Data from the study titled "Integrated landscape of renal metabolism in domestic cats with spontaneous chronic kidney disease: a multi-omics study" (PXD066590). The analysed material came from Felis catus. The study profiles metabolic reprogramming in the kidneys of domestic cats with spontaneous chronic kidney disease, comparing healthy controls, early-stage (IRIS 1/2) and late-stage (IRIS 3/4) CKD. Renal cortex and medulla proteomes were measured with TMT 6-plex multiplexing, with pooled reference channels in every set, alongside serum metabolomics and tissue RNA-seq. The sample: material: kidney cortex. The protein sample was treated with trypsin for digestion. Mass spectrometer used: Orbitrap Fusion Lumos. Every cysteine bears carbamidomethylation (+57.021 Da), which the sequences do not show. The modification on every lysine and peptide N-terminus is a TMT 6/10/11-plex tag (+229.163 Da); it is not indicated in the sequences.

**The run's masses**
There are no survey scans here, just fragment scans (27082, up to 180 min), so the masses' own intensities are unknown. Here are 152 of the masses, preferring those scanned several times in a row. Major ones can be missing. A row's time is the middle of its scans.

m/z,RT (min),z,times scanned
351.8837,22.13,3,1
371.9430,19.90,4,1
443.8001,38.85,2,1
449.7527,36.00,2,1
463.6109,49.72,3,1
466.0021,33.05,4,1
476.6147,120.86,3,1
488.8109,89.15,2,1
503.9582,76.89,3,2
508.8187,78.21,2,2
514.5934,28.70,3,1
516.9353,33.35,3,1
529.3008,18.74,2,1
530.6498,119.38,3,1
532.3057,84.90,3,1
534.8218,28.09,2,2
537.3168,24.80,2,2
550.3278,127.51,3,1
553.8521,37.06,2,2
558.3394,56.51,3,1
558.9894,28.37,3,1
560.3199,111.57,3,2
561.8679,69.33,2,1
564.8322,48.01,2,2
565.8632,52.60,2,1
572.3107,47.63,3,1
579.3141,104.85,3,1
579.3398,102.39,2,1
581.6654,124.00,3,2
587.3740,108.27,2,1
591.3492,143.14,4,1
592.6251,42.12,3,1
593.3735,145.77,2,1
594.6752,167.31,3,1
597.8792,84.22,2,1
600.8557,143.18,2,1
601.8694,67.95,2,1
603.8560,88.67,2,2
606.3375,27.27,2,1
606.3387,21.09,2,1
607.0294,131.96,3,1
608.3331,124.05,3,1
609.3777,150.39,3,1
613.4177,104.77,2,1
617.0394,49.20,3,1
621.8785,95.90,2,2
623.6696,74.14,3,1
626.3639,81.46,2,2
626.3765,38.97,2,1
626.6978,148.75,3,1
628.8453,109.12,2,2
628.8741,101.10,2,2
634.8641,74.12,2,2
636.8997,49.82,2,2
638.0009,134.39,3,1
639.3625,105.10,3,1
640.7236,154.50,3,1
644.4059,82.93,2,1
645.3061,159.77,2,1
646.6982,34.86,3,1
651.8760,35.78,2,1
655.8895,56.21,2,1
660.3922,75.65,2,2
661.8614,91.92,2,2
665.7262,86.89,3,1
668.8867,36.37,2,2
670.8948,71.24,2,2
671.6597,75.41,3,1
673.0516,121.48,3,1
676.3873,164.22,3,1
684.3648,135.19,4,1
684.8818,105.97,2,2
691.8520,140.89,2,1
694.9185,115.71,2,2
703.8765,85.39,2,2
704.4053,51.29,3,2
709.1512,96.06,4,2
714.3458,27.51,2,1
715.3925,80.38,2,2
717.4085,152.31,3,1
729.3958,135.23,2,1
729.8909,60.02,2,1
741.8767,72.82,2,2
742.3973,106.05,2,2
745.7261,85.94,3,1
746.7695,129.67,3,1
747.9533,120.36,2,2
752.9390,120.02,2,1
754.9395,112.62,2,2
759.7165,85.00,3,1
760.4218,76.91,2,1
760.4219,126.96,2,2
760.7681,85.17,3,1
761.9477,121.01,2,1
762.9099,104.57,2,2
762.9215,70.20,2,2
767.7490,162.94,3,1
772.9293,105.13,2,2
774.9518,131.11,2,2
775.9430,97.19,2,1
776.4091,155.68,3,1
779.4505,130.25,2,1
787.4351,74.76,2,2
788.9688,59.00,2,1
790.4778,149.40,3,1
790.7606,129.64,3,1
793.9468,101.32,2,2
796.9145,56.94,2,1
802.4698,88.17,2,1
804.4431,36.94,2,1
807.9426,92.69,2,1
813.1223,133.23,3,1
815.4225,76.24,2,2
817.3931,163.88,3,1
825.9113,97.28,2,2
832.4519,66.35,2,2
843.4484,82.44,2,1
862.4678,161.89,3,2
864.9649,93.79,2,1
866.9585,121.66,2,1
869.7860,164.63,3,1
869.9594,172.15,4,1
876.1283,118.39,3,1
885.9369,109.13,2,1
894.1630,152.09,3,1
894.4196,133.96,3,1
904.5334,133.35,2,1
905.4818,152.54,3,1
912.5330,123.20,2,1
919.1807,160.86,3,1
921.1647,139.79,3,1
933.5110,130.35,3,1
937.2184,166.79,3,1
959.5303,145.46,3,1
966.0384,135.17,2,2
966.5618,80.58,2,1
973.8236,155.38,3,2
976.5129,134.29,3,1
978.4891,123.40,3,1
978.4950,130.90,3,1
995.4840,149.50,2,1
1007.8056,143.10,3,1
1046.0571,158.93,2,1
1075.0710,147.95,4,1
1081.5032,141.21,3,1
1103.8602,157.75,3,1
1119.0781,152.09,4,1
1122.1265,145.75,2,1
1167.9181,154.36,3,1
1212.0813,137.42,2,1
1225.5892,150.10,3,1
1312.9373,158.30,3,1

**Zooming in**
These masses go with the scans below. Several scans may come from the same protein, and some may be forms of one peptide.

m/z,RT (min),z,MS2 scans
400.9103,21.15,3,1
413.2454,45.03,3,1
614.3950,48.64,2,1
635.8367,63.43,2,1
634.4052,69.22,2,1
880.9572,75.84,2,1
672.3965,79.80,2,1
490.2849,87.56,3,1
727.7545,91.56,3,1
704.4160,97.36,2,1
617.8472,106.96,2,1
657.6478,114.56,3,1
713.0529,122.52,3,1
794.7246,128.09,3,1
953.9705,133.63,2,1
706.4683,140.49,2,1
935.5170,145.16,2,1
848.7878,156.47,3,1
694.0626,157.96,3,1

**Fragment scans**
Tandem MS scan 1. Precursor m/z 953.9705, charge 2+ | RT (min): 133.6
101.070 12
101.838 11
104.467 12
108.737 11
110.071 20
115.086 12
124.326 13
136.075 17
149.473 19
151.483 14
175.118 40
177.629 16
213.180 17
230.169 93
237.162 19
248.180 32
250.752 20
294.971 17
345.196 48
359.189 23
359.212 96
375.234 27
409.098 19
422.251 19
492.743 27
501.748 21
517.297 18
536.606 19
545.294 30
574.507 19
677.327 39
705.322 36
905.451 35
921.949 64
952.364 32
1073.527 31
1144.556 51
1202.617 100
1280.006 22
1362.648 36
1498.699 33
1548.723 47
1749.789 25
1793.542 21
Sequence: EWCPSLAAMQESLR
Assignment confidence: 99%
From: Large ribosomal subunit protein mL64 (GADD45GIP1, A0ABI8AS52)
Peaks accounted for: 1202.617: y11; 359.212: b1; 230.169: whole tag; 1144.556: b8; 1548.723: y13; 175.118: y1; 677.327: a3; 1362.648: y12; 705.322: b3; 905.451: y8; 1073.527: b7; 545.294: b2; 375.234: y3; 517.297: a2; 101.070: immonium Q

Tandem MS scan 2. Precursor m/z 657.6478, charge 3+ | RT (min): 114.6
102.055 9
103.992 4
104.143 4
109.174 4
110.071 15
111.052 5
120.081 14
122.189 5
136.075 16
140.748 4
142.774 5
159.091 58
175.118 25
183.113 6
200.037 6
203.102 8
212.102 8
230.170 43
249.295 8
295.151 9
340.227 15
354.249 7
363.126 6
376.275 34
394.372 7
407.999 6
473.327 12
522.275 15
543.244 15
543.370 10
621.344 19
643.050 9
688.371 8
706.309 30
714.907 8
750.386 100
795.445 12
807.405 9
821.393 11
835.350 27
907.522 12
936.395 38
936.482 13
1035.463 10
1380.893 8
Sequence: YEVEWVTEYACHR
Assignment confidence: 99%
From: Insulin like growth factor 2 receptor (IGF2R, A0ABI7ZK70)
Peaks accounted for: 750.386: b4; 159.091: immonium W; 230.170: whole tag; 936.395: y7; 706.309: y5; 835.350: y6; 175.118: y1; 621.344: b3; 136.075: immonium Y; 522.275: b2; 543.244: y4; 110.071: immonium H; 1035.463: y8; 295.151: y2-NH3; 102.055: immonium E

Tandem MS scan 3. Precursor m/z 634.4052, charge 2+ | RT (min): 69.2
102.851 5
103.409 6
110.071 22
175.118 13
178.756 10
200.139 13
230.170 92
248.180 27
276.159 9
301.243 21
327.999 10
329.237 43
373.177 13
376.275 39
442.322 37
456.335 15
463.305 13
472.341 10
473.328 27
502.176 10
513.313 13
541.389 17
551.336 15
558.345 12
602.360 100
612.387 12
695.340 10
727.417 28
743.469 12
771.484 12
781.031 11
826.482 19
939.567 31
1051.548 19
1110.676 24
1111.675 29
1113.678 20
Sequence: VIVTYSK
Assignment confidence: 98%
From: Insulin like growth factor 2 receptor (IGF2R, A0ABI7ZK70)
Peaks accounted for: 230.170: whole tag; 329.237: b1; 376.275: y1; 442.322: b2; 939.567: y6; 727.417: y4; 301.243: a1; 826.482: y5; 541.389: b3; 463.305: y2

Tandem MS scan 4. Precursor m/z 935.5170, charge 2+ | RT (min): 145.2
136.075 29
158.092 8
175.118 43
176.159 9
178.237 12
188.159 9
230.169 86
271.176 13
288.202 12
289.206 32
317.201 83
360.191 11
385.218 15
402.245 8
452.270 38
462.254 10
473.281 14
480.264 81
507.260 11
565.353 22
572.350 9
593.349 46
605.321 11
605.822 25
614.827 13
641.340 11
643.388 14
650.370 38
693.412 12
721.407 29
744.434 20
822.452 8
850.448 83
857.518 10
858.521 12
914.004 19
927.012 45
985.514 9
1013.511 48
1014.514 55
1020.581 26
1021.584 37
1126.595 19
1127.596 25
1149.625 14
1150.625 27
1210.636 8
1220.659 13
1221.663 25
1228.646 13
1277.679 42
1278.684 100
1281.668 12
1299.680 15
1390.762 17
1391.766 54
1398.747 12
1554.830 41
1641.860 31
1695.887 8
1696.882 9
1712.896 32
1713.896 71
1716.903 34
Sequence: SYLGAEYITAVANLR
Assignment confidence: 99%
From: Serotransferrin (TF, A0ABI7XZV6)
Peaks accounted for: 230.169: whole tag; 850.448: b6; 317.201: b1; 480.264: b2; 1014.514: b7 isotope; 1013.511: b7; 593.349: b3; 175.118: y1; 1277.679: y12; 452.270: a2; 650.370: b4; 289.206: a1; 721.407: b5; 136.075: immonium Y; 1020.581: y9; 1127.596: b8 isotope; 565.353: a3; 744.434: y7; 1126.595: b8; 1390.762: y13; 385.218: y3-NH3; 643.388: y6; 1149.625: y10; 473.281: y4; 271.176: y2-NH3; 1220.659: y11; 288.202: y2; 693.412: a5; 857.518: y8; 462.254: b2-H2O; 985.514: a7; 572.350: y5; 402.245: y3; 158.092: y1-NH3; 822.452: a6

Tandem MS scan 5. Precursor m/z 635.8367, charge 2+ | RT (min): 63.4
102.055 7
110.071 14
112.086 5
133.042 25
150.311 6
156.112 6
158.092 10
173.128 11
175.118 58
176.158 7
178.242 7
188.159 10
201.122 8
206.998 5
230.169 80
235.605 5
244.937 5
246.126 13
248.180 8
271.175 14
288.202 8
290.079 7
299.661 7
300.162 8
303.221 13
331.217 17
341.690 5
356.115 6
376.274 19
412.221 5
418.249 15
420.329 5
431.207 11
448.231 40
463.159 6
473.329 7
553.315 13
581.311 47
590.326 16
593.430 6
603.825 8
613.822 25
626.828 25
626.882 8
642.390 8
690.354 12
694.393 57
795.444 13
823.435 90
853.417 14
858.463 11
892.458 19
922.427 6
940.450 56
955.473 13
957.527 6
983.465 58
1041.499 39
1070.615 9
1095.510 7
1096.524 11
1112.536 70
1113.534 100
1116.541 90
Sequence: TSYLECIR
Assignment confidence: 99%
From: Serotransferrin (TF, A0ABI7XZV6)
Peaks accounted for: 823.435: b5; 230.169: whole tag; 175.118: y1; 983.465: b6; 694.393: b4; 940.450: y7; 581.311: b3; 448.231: y3; 626.828: precursor-H2O++; 133.042: immonium C(cam); 331.217: b1; 418.249: b2; 853.417: y6; 271.175: y2-NH3; 955.473: a6; 303.221: a1; 553.315: a3; 795.444: a5; 690.354: y5; 431.207: y3-NH3; 158.092: y1-NH3; 288.202: y2; 102.055: immonium E; 290.079: internal-EC; 112.086: immonium R-NH3

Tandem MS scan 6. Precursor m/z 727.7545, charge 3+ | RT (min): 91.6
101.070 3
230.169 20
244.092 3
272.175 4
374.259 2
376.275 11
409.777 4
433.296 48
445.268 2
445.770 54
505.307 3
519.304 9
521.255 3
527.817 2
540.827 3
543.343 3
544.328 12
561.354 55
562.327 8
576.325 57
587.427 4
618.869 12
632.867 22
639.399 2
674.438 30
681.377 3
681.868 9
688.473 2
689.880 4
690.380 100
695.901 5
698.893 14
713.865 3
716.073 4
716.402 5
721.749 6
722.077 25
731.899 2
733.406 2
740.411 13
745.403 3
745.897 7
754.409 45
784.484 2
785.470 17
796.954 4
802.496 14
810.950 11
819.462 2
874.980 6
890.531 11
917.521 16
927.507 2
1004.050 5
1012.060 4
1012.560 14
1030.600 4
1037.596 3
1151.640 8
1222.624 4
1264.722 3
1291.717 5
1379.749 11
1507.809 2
Sequence: KTSDFNLDQLQGK
Assignment confidence: 99%
From: Serotransferrin (TF, A0ABI7XZV6)
Peaks accounted for: 690.380: b8++; 576.325: b6++; 561.354: y3; 445.770: b4++; 433.296: y2; 754.409: b9++; 674.438: y4; 722.077: precursor-NH3+++; 632.867: b7++; 230.169: whole tag; 785.470: y5-NH3; 917.521: y6; 802.496: y5; 544.328: y3-NH3; 376.275: y1; 1379.749: b8; 890.531: b4; 810.950: b10++; 519.304: b5++; 681.868: b8-NH3++; 1151.640: b6; 745.897: b9-NH3++; 721.749: precursor-H2O+++; 874.980: b11++; 1291.717: y9; 1030.600: y7; 587.427: b1; 543.343: y3-H2O; 1264.722: b7; 1037.596: b5; 244.092: internal-DQ; 101.070: immonium Q; 681.377: b8-H2O++; 745.403: b9-H2O++; 1507.809: b9; 688.473: b2

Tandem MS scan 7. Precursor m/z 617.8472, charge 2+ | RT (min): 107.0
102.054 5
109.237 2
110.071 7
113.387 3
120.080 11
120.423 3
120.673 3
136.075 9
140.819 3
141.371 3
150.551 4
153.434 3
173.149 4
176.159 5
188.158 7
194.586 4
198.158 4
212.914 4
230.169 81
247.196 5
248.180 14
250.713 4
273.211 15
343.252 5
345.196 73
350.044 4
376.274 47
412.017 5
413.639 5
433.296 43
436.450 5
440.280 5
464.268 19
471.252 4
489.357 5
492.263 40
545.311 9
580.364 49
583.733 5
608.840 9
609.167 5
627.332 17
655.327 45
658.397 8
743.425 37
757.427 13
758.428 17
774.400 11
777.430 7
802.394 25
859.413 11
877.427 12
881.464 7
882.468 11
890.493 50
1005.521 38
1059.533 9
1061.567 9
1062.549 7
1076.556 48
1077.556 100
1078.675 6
Sequence: no reliable match

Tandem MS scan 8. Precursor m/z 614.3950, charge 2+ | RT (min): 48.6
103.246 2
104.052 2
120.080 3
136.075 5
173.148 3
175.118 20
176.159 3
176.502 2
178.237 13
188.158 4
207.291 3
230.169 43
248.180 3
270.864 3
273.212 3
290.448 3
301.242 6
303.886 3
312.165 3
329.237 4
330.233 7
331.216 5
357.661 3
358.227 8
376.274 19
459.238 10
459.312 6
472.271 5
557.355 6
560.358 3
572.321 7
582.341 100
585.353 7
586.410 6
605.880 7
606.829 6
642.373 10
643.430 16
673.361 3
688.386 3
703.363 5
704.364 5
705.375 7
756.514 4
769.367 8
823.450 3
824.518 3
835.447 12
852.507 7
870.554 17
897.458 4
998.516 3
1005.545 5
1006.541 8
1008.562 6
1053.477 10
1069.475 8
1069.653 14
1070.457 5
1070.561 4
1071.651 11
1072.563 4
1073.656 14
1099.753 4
Sequence: QGGLGPIK
Assignment confidence: 98%
From: thioredoxin-dependent peroxiredoxin (PRDX4, A0ABI7W0Z5)
Peaks accounted for: 230.169: whole tag; 376.274: y1; 870.554: y7; 643.430: y4; 642.373: b5; 358.227: b1; 605.880: precursor-NH3++; 330.233: a1; 585.353: b4; 852.507: b7; 586.410: y3; 557.355: a4; 472.271: b3; 756.514: y5; 824.518: a7

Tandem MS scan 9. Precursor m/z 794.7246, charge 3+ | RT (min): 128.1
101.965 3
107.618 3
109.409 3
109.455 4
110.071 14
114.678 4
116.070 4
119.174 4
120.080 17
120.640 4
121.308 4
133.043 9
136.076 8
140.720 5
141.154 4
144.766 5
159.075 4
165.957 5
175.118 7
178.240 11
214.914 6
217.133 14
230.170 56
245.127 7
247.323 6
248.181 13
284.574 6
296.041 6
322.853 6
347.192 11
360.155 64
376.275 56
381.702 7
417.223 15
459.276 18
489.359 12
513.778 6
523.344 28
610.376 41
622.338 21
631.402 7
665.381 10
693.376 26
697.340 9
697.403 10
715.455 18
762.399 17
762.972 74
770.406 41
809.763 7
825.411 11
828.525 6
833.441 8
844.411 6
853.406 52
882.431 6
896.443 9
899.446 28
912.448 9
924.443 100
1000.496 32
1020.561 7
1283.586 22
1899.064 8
Sequence: TQYACAPFDVTECSFK
Assignment confidence: 99%
From: Insulin like growth factor 2 receptor (IGF2R, A0ABI7ZK70)
Peaks accounted for: 924.443: b6; 360.155: internal-PFD; 230.170: whole tag; 376.275: y1; 853.406: b5; 610.376: y3; 770.406: y4; 1000.496: y6; 523.344: y2; 899.446: y5; 693.376: b4; 1283.586: b9; 622.338: b3; 459.276: b2; 120.080: immonium F; 217.133: internal-PF-CO; 825.411: a5; 665.381: a4; 896.443: a6; 133.043: immonium C(cam); 136.076: immonium Y; 245.127: internal-PF

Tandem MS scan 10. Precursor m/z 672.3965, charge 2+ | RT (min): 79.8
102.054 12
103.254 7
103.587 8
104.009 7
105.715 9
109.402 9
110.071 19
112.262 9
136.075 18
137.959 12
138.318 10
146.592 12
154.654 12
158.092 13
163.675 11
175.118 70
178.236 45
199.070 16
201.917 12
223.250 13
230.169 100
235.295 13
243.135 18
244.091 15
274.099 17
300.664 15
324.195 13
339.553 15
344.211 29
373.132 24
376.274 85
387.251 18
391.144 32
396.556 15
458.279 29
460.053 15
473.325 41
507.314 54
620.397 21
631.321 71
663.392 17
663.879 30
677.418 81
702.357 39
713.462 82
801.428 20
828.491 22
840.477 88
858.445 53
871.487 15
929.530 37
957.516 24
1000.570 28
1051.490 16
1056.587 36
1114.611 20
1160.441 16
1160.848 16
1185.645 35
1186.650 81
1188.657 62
Sequence: NATDAVGVVLR
Assignment confidence: 99%
From: Small ribosomal subunit protein mS29 (DAP3, A0ABI7WXA9)
Peaks accounted for: 230.169: whole tag; 713.462: y7; 631.321: b4; 175.118: y1; 858.445: b7; 702.357: b5; 929.530: y9; 1056.587: b9; 663.879: precursor-NH3++; 344.211: b1; 1000.570: y10; 957.516: b8; 828.491: y8; 801.428: b6; 387.251: a2; 663.392: precursor-H2O++; 158.092: y1-NH3

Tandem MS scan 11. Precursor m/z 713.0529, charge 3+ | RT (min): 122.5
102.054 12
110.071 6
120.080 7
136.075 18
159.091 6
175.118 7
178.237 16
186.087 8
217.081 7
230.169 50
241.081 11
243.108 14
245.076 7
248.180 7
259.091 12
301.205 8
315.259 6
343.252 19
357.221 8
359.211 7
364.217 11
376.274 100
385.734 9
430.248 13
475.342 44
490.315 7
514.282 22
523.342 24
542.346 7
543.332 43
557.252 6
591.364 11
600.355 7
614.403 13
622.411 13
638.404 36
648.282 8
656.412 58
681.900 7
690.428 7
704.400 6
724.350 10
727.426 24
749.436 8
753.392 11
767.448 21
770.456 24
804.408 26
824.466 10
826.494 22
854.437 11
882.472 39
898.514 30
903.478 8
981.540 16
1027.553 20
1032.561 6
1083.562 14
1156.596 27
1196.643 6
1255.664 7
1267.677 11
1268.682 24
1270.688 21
Sequence: EALLGGQEEVDEYVK
Assignment confidence: 99%
From: EF-hand domain-containing protein (RCN2, A0ABI7YAS5)
Peaks accounted for: 376.274: y1; 656.412: b4; 230.169: whole tag; 475.342: y2; 543.332: b3; 882.472: y5; 638.404: y3; 898.514: b7; 1156.596: b9; 770.456: b6; 767.448: y4; 1027.553: b8; 136.075: immonium Y; 981.540: y6; 243.108: internal-GGQ; 430.248: b2; 259.091: internal-EE; 102.054: immonium E; 241.081: internal-EE-H2O; 749.436: y4-H2O; 186.087: internal-GQ; 1255.664: b10; 359.211: b1; 217.081: internal-DE-CO; 245.076: internal-DE

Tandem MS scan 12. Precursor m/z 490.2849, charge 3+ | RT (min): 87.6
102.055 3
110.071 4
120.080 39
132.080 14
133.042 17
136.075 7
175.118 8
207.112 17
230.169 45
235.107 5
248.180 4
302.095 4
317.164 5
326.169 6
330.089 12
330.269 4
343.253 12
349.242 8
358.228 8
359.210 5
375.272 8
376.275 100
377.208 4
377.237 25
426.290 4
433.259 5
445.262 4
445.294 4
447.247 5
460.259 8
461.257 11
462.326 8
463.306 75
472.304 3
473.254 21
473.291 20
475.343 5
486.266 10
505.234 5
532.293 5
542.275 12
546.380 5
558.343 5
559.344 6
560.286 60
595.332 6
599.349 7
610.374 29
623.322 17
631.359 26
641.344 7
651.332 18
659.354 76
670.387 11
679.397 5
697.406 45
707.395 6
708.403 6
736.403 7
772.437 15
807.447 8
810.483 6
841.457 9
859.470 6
Sequence: QDSVISFSK
Assignment confidence: 99%
From: Choline/carnitine acyltransferase domain-containing protein (CRAT, A0ABI7XV32)
Peaks accounted for: 376.275: y1; 659.354: b4; 463.306: y2; 560.286: b3; 697.406: y4; 230.169: whole tag; 120.080: immonium F; 610.374: y3; 631.359: a4; 473.254: b2; 207.112: internal-SF-CO; 772.437: b5; 542.275: b3-H2O; 841.457: b6-H2O; 358.228: b1; 641.344: b4-H2O; 859.470: b6; 810.483: y5; 679.397: y4-H2O; 235.107: internal-SF; 532.293: a3; 445.294: y2-H2O; 445.262: a2

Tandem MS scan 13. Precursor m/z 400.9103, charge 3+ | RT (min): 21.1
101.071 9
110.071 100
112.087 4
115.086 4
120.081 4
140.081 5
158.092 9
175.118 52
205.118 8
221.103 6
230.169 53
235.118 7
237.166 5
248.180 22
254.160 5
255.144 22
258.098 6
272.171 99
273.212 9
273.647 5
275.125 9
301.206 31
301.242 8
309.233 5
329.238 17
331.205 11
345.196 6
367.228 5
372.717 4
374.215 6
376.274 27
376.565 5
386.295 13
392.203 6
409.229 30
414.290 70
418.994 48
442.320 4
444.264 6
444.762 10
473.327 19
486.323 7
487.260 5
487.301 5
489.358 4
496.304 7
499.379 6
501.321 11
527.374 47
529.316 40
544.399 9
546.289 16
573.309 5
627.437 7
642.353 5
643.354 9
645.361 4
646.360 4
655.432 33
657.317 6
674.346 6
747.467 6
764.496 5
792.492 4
Sequence: ALLQHHPR
Assignment confidence: 99%
From: Choline/carnitine acyltransferase domain-containing protein (CRAT, A0ABI7XV32)
Peaks accounted for: 110.071: immonium H; 272.171: y2; 414.290: b2; 230.169: whole tag; 175.118: y1; 527.374: b3; 655.432: b4; 301.206: b1; 409.229: y3; 255.144: y2-NH3; 546.289: y4; 386.295: a2; 101.071: immonium Q; 275.125: internal-HH; 273.212: a1; 158.092: y1-NH3; 205.118: y3++; 235.118: internal-HP; 627.437: a4; 392.203: y3-NH3; 499.379: a3; 674.346: y5; 657.317: y5-NH3; 273.647: y4++; 254.160: y2-H2O; 764.496: a5; 112.087: immonium R-NH3; 792.492: b5

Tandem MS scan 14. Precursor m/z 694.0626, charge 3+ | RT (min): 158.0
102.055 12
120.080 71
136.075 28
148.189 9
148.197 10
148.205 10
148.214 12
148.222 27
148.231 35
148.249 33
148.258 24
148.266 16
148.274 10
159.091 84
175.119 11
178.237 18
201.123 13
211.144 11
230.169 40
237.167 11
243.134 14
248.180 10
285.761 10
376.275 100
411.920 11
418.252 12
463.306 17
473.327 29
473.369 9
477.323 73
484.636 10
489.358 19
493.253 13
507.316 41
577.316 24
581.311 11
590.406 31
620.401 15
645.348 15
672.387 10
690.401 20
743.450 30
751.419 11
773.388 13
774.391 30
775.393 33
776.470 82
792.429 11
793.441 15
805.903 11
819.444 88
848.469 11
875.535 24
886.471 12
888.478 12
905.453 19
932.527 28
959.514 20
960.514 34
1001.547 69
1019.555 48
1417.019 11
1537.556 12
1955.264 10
Sequence: AFELELSWVGEITK
Assignment confidence: 99%
From: Proteasome subunit alpha type (PSMA3, A0A337SD26)
Peaks accounted for: 376.275: y1; 819.444: b5; 159.091: immonium W; 776.470: y5; 477.323: y2; 120.080: immonium F; 1001.547: b7-H2O; 1019.555: b7; 230.169: whole tag; 590.406: y3; 932.527: b6; 577.316: b3; 875.535: y6; 690.401: b4; 243.134: internal-EL; 201.123: internal-LS; 102.055: immonium E; 672.387: b4-H2O

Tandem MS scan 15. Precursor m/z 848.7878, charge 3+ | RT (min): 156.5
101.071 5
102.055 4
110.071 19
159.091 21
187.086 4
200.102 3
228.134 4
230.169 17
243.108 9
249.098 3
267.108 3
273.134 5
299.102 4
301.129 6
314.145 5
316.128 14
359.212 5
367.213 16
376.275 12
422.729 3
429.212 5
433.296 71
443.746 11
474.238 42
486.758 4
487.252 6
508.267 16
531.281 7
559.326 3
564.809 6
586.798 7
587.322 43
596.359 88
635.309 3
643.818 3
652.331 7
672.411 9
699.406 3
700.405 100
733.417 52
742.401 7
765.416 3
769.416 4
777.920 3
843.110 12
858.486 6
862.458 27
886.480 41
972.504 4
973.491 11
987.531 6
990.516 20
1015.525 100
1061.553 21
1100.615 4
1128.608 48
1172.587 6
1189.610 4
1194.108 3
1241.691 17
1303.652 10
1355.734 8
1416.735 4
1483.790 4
Sequence: EDLIWELLNQAQEHYGK
Assignment confidence: 99%
From: Serotransferrin (TF, A0ABI7XZV6)
Peaks accounted for: 1015.525: b6; 700.405: b4; 596.359: y3; 433.296: y2; 733.417: y4; 1128.608: b7; 587.322: b3; 474.238: b2; 886.480: b5; 862.458: y5; 159.091: immonium W; 1061.553: y7; 990.516: y6; 110.071: immonium H; 1241.691: b8; 230.169: whole tag; 367.213: y4++; 316.128: internal-WE; 843.110: precursor-NH3+++; 376.275: y1; 973.491: y6-NH3; 1303.652: y9; 672.411: a4; 243.108: internal-NQ; 1355.734: b9; 531.281: y7++; 652.331: y9++; 586.798: y8-NH3++; 987.531: a6; 487.252: y6-NH3++; 858.486: a5; 301.129: internal-HY; 1172.587: y8-NH3; 359.212: b1; 429.212: internal-IWE; 101.071: immonium Q; 314.145: internal-NQA; 273.134: internal-HY-CO; 102.055: immonium E; 972.504: y6-H2O; 1100.615: a7; 1189.610: y8; 228.134: internal-LN; 486.758: y6-H2O++; 1416.735: y10; 1483.790: b10; 643.818: y9-NH3++; 267.108: internal-EH; 249.098: internal-EH-H2O; 200.102: internal-QA; 422.729: y5-H2O++; 765.416: y11++; 559.326: a3

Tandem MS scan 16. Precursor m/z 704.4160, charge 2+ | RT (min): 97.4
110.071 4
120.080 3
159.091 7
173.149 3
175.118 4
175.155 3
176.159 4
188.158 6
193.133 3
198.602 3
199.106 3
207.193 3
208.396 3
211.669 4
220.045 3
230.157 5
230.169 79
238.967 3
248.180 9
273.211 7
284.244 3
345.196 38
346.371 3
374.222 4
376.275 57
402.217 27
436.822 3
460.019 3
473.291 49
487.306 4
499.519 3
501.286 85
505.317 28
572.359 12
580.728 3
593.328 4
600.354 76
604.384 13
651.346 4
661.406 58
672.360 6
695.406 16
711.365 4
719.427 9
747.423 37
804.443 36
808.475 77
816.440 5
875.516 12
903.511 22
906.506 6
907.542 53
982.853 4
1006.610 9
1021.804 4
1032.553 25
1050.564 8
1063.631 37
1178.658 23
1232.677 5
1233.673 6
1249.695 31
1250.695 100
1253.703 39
Sequence: DGVVFGVEK
Assignment confidence: 99%
From: Proteasome subunit alpha type (PSMA3, A0A337SD26)
Peaks accounted for: 501.286: b3; 230.169: whole tag; 808.475: y5; 600.354: b4; 661.406: y4; 376.275: y1; 907.542: y6; 473.291: a3; 345.196: b1; 1063.631: y8; 747.423: b5; 804.443: b6; 505.317: y2; 402.217: b2; 1032.553: b8; 903.511: b7; 695.406: precursor-H2O++; 604.384: y3; 875.516: a7; 572.359: a4; 1006.610: y7; 719.427: a5; 374.222: a2; 487.306: y2-H2O; 120.080: immonium F

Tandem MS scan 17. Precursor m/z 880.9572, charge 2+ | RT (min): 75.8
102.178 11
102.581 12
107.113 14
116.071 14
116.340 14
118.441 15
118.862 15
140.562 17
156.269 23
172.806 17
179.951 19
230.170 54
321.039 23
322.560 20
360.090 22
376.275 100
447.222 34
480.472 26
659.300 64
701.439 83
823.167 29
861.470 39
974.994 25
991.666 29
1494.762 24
Sequence: GCPDQLCPLDK
Assignment confidence: 99%
From: acid phosphatase (ACP6, A0ABI7ZIA5)
Peaks accounted for: 376.275: y1; 701.439: y4; 659.300: b4; 230.170: whole tag; 861.470: y5; 447.222: b2

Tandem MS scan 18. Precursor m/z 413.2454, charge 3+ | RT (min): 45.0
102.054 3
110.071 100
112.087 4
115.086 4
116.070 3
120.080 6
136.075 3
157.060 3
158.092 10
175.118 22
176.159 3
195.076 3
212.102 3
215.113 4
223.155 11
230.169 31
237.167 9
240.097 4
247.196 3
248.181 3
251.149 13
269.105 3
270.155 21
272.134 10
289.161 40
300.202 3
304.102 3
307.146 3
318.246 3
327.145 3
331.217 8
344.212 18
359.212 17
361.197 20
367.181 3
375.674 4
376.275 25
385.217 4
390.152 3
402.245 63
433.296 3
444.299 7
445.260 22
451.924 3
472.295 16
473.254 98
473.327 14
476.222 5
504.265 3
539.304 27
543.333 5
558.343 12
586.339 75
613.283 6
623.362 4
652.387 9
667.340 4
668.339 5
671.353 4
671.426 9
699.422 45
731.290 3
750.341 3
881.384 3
Sequence: NELLHLGGR
Assignment confidence: 99%
From: Tetratricopeptide repeat domain 37 (TTC37, A0ABI7WRS7)
Peaks accounted for: 110.071: immonium H; 473.254: b2; 586.339: b3; 402.245: y4; 699.422: b4; 289.161: y3; 230.169: whole tag; 539.304: y5; 175.118: y1; 445.260: a2; 270.155: y5++; 344.212: b1; 251.149: internal-LH; 558.343: a3; 223.155: internal-LH-CO; 158.092: y1-NH3; 272.134: y3-NH3; 652.387: y6; 671.426: a4; 385.217: y4-NH3; 215.113: y2-NH3; 112.087: immonium R-NH3; 102.054: immonium E

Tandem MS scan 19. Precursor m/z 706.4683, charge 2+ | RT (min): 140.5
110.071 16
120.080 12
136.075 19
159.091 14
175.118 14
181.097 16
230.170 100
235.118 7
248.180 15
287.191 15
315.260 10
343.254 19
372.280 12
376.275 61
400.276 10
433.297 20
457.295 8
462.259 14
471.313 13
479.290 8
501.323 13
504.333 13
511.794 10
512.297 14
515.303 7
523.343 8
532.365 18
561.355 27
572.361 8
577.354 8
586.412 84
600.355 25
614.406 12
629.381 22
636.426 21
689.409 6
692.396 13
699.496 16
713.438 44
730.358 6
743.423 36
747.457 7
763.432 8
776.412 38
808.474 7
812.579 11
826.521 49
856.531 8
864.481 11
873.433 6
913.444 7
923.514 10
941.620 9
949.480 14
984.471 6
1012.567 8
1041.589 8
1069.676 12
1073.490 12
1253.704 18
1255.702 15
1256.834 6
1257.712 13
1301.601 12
Sequence: LQELLPLK
Assignment confidence: 99%
From: HTTM-like domain-containing protein (GGCX, A0ABI7W0V5)
Peaks accounted for: 230.170: whole tag; 586.412: y3; 376.275: y1; 826.521: b5; 713.438: b4; 600.355: b3; 343.254: b1; 699.496: y4; 471.313: b2; 1069.676: y7; 812.579: y5; 315.260: a1; 941.620: y6; 572.361: a3
Probable co-eluting peptide: VNSVNPTVVLTAMGQK/3 at m/z 706.08, with 504.333: y2; 561.355: y3; 629.381: b4; 692.396: y4; 743.423: b5; 763.432: y5; 864.481: y6

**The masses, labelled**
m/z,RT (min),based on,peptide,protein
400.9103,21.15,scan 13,ALLQHHPR,CRAT
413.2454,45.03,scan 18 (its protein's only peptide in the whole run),NELLHLGGR,TTC37 (rests on one peptide)
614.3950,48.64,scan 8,QGGLGPIK,PRDX4
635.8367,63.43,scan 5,TSYLECIR,Serotransferrin (A0ABI7XZV6)
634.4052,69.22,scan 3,VIVTYSK,IGF2R
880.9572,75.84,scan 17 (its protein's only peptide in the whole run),GCPDQLCPLDK,ACP6 (rests on one peptide)
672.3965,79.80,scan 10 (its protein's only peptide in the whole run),NATDAVGVVLR,DAP3 (rests on one peptide)
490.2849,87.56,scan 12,QDSVISFSK,CRAT
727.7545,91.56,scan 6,KTSDFNLDQLQGK,Serotransferrin (A0ABI7XZV6)
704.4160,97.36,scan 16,DGVVFGVEK,PSMA3
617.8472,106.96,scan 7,unassigned,-
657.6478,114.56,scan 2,YEVEWVTEYACHR,IGF2R
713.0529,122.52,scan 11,EALLGGQEEVDEYVK,RCN2
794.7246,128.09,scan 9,TQYACAPFDVTECSFK,IGF2R
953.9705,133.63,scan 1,EWCPSLAAMQESLR,GADD45GIP1
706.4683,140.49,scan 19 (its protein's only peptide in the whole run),LQELLPLK,GGCX (rests on one peptide)
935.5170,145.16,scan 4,SYLGAEYITAVANLR,Serotransferrin (A0ABI7XZV6)
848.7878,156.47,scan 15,EDLIWELLNQAQEHYGK,Serotransferrin (A0ABI7XZV6)
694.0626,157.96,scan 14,AFELELSWVGEITK,PSMA3

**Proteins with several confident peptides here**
- Scans 2, 3 and 9: 3 peptides of Insulin like growth factor 2 receptor (IGF2R, A0ABI7ZK70). These scans cover residues 309-321, 1361-1376 and 2076-2082 of its 2587 residues.
- Scans 4, 5, 6 and 15: 4 peptides of Serotransferrin (TF, A0ABI7XZV6). These scans cover residues 62-69, 122-134, 284-300 and 678-692 of its 708 residues.
- Scans 12 and 13: 2 peptides of Choline/carnitine acyltransferase domain-containing protein (CRAT, A0ABI7XV32). These scans cover residues 187-195 and 616-623 of its 626 residues.
- Scans 14 and 16: 2 peptides of Proteasome subunit alpha type (PSMA3, A0A337SD26). These scans cover residues 44-52 and 209-222 of its 258 residues.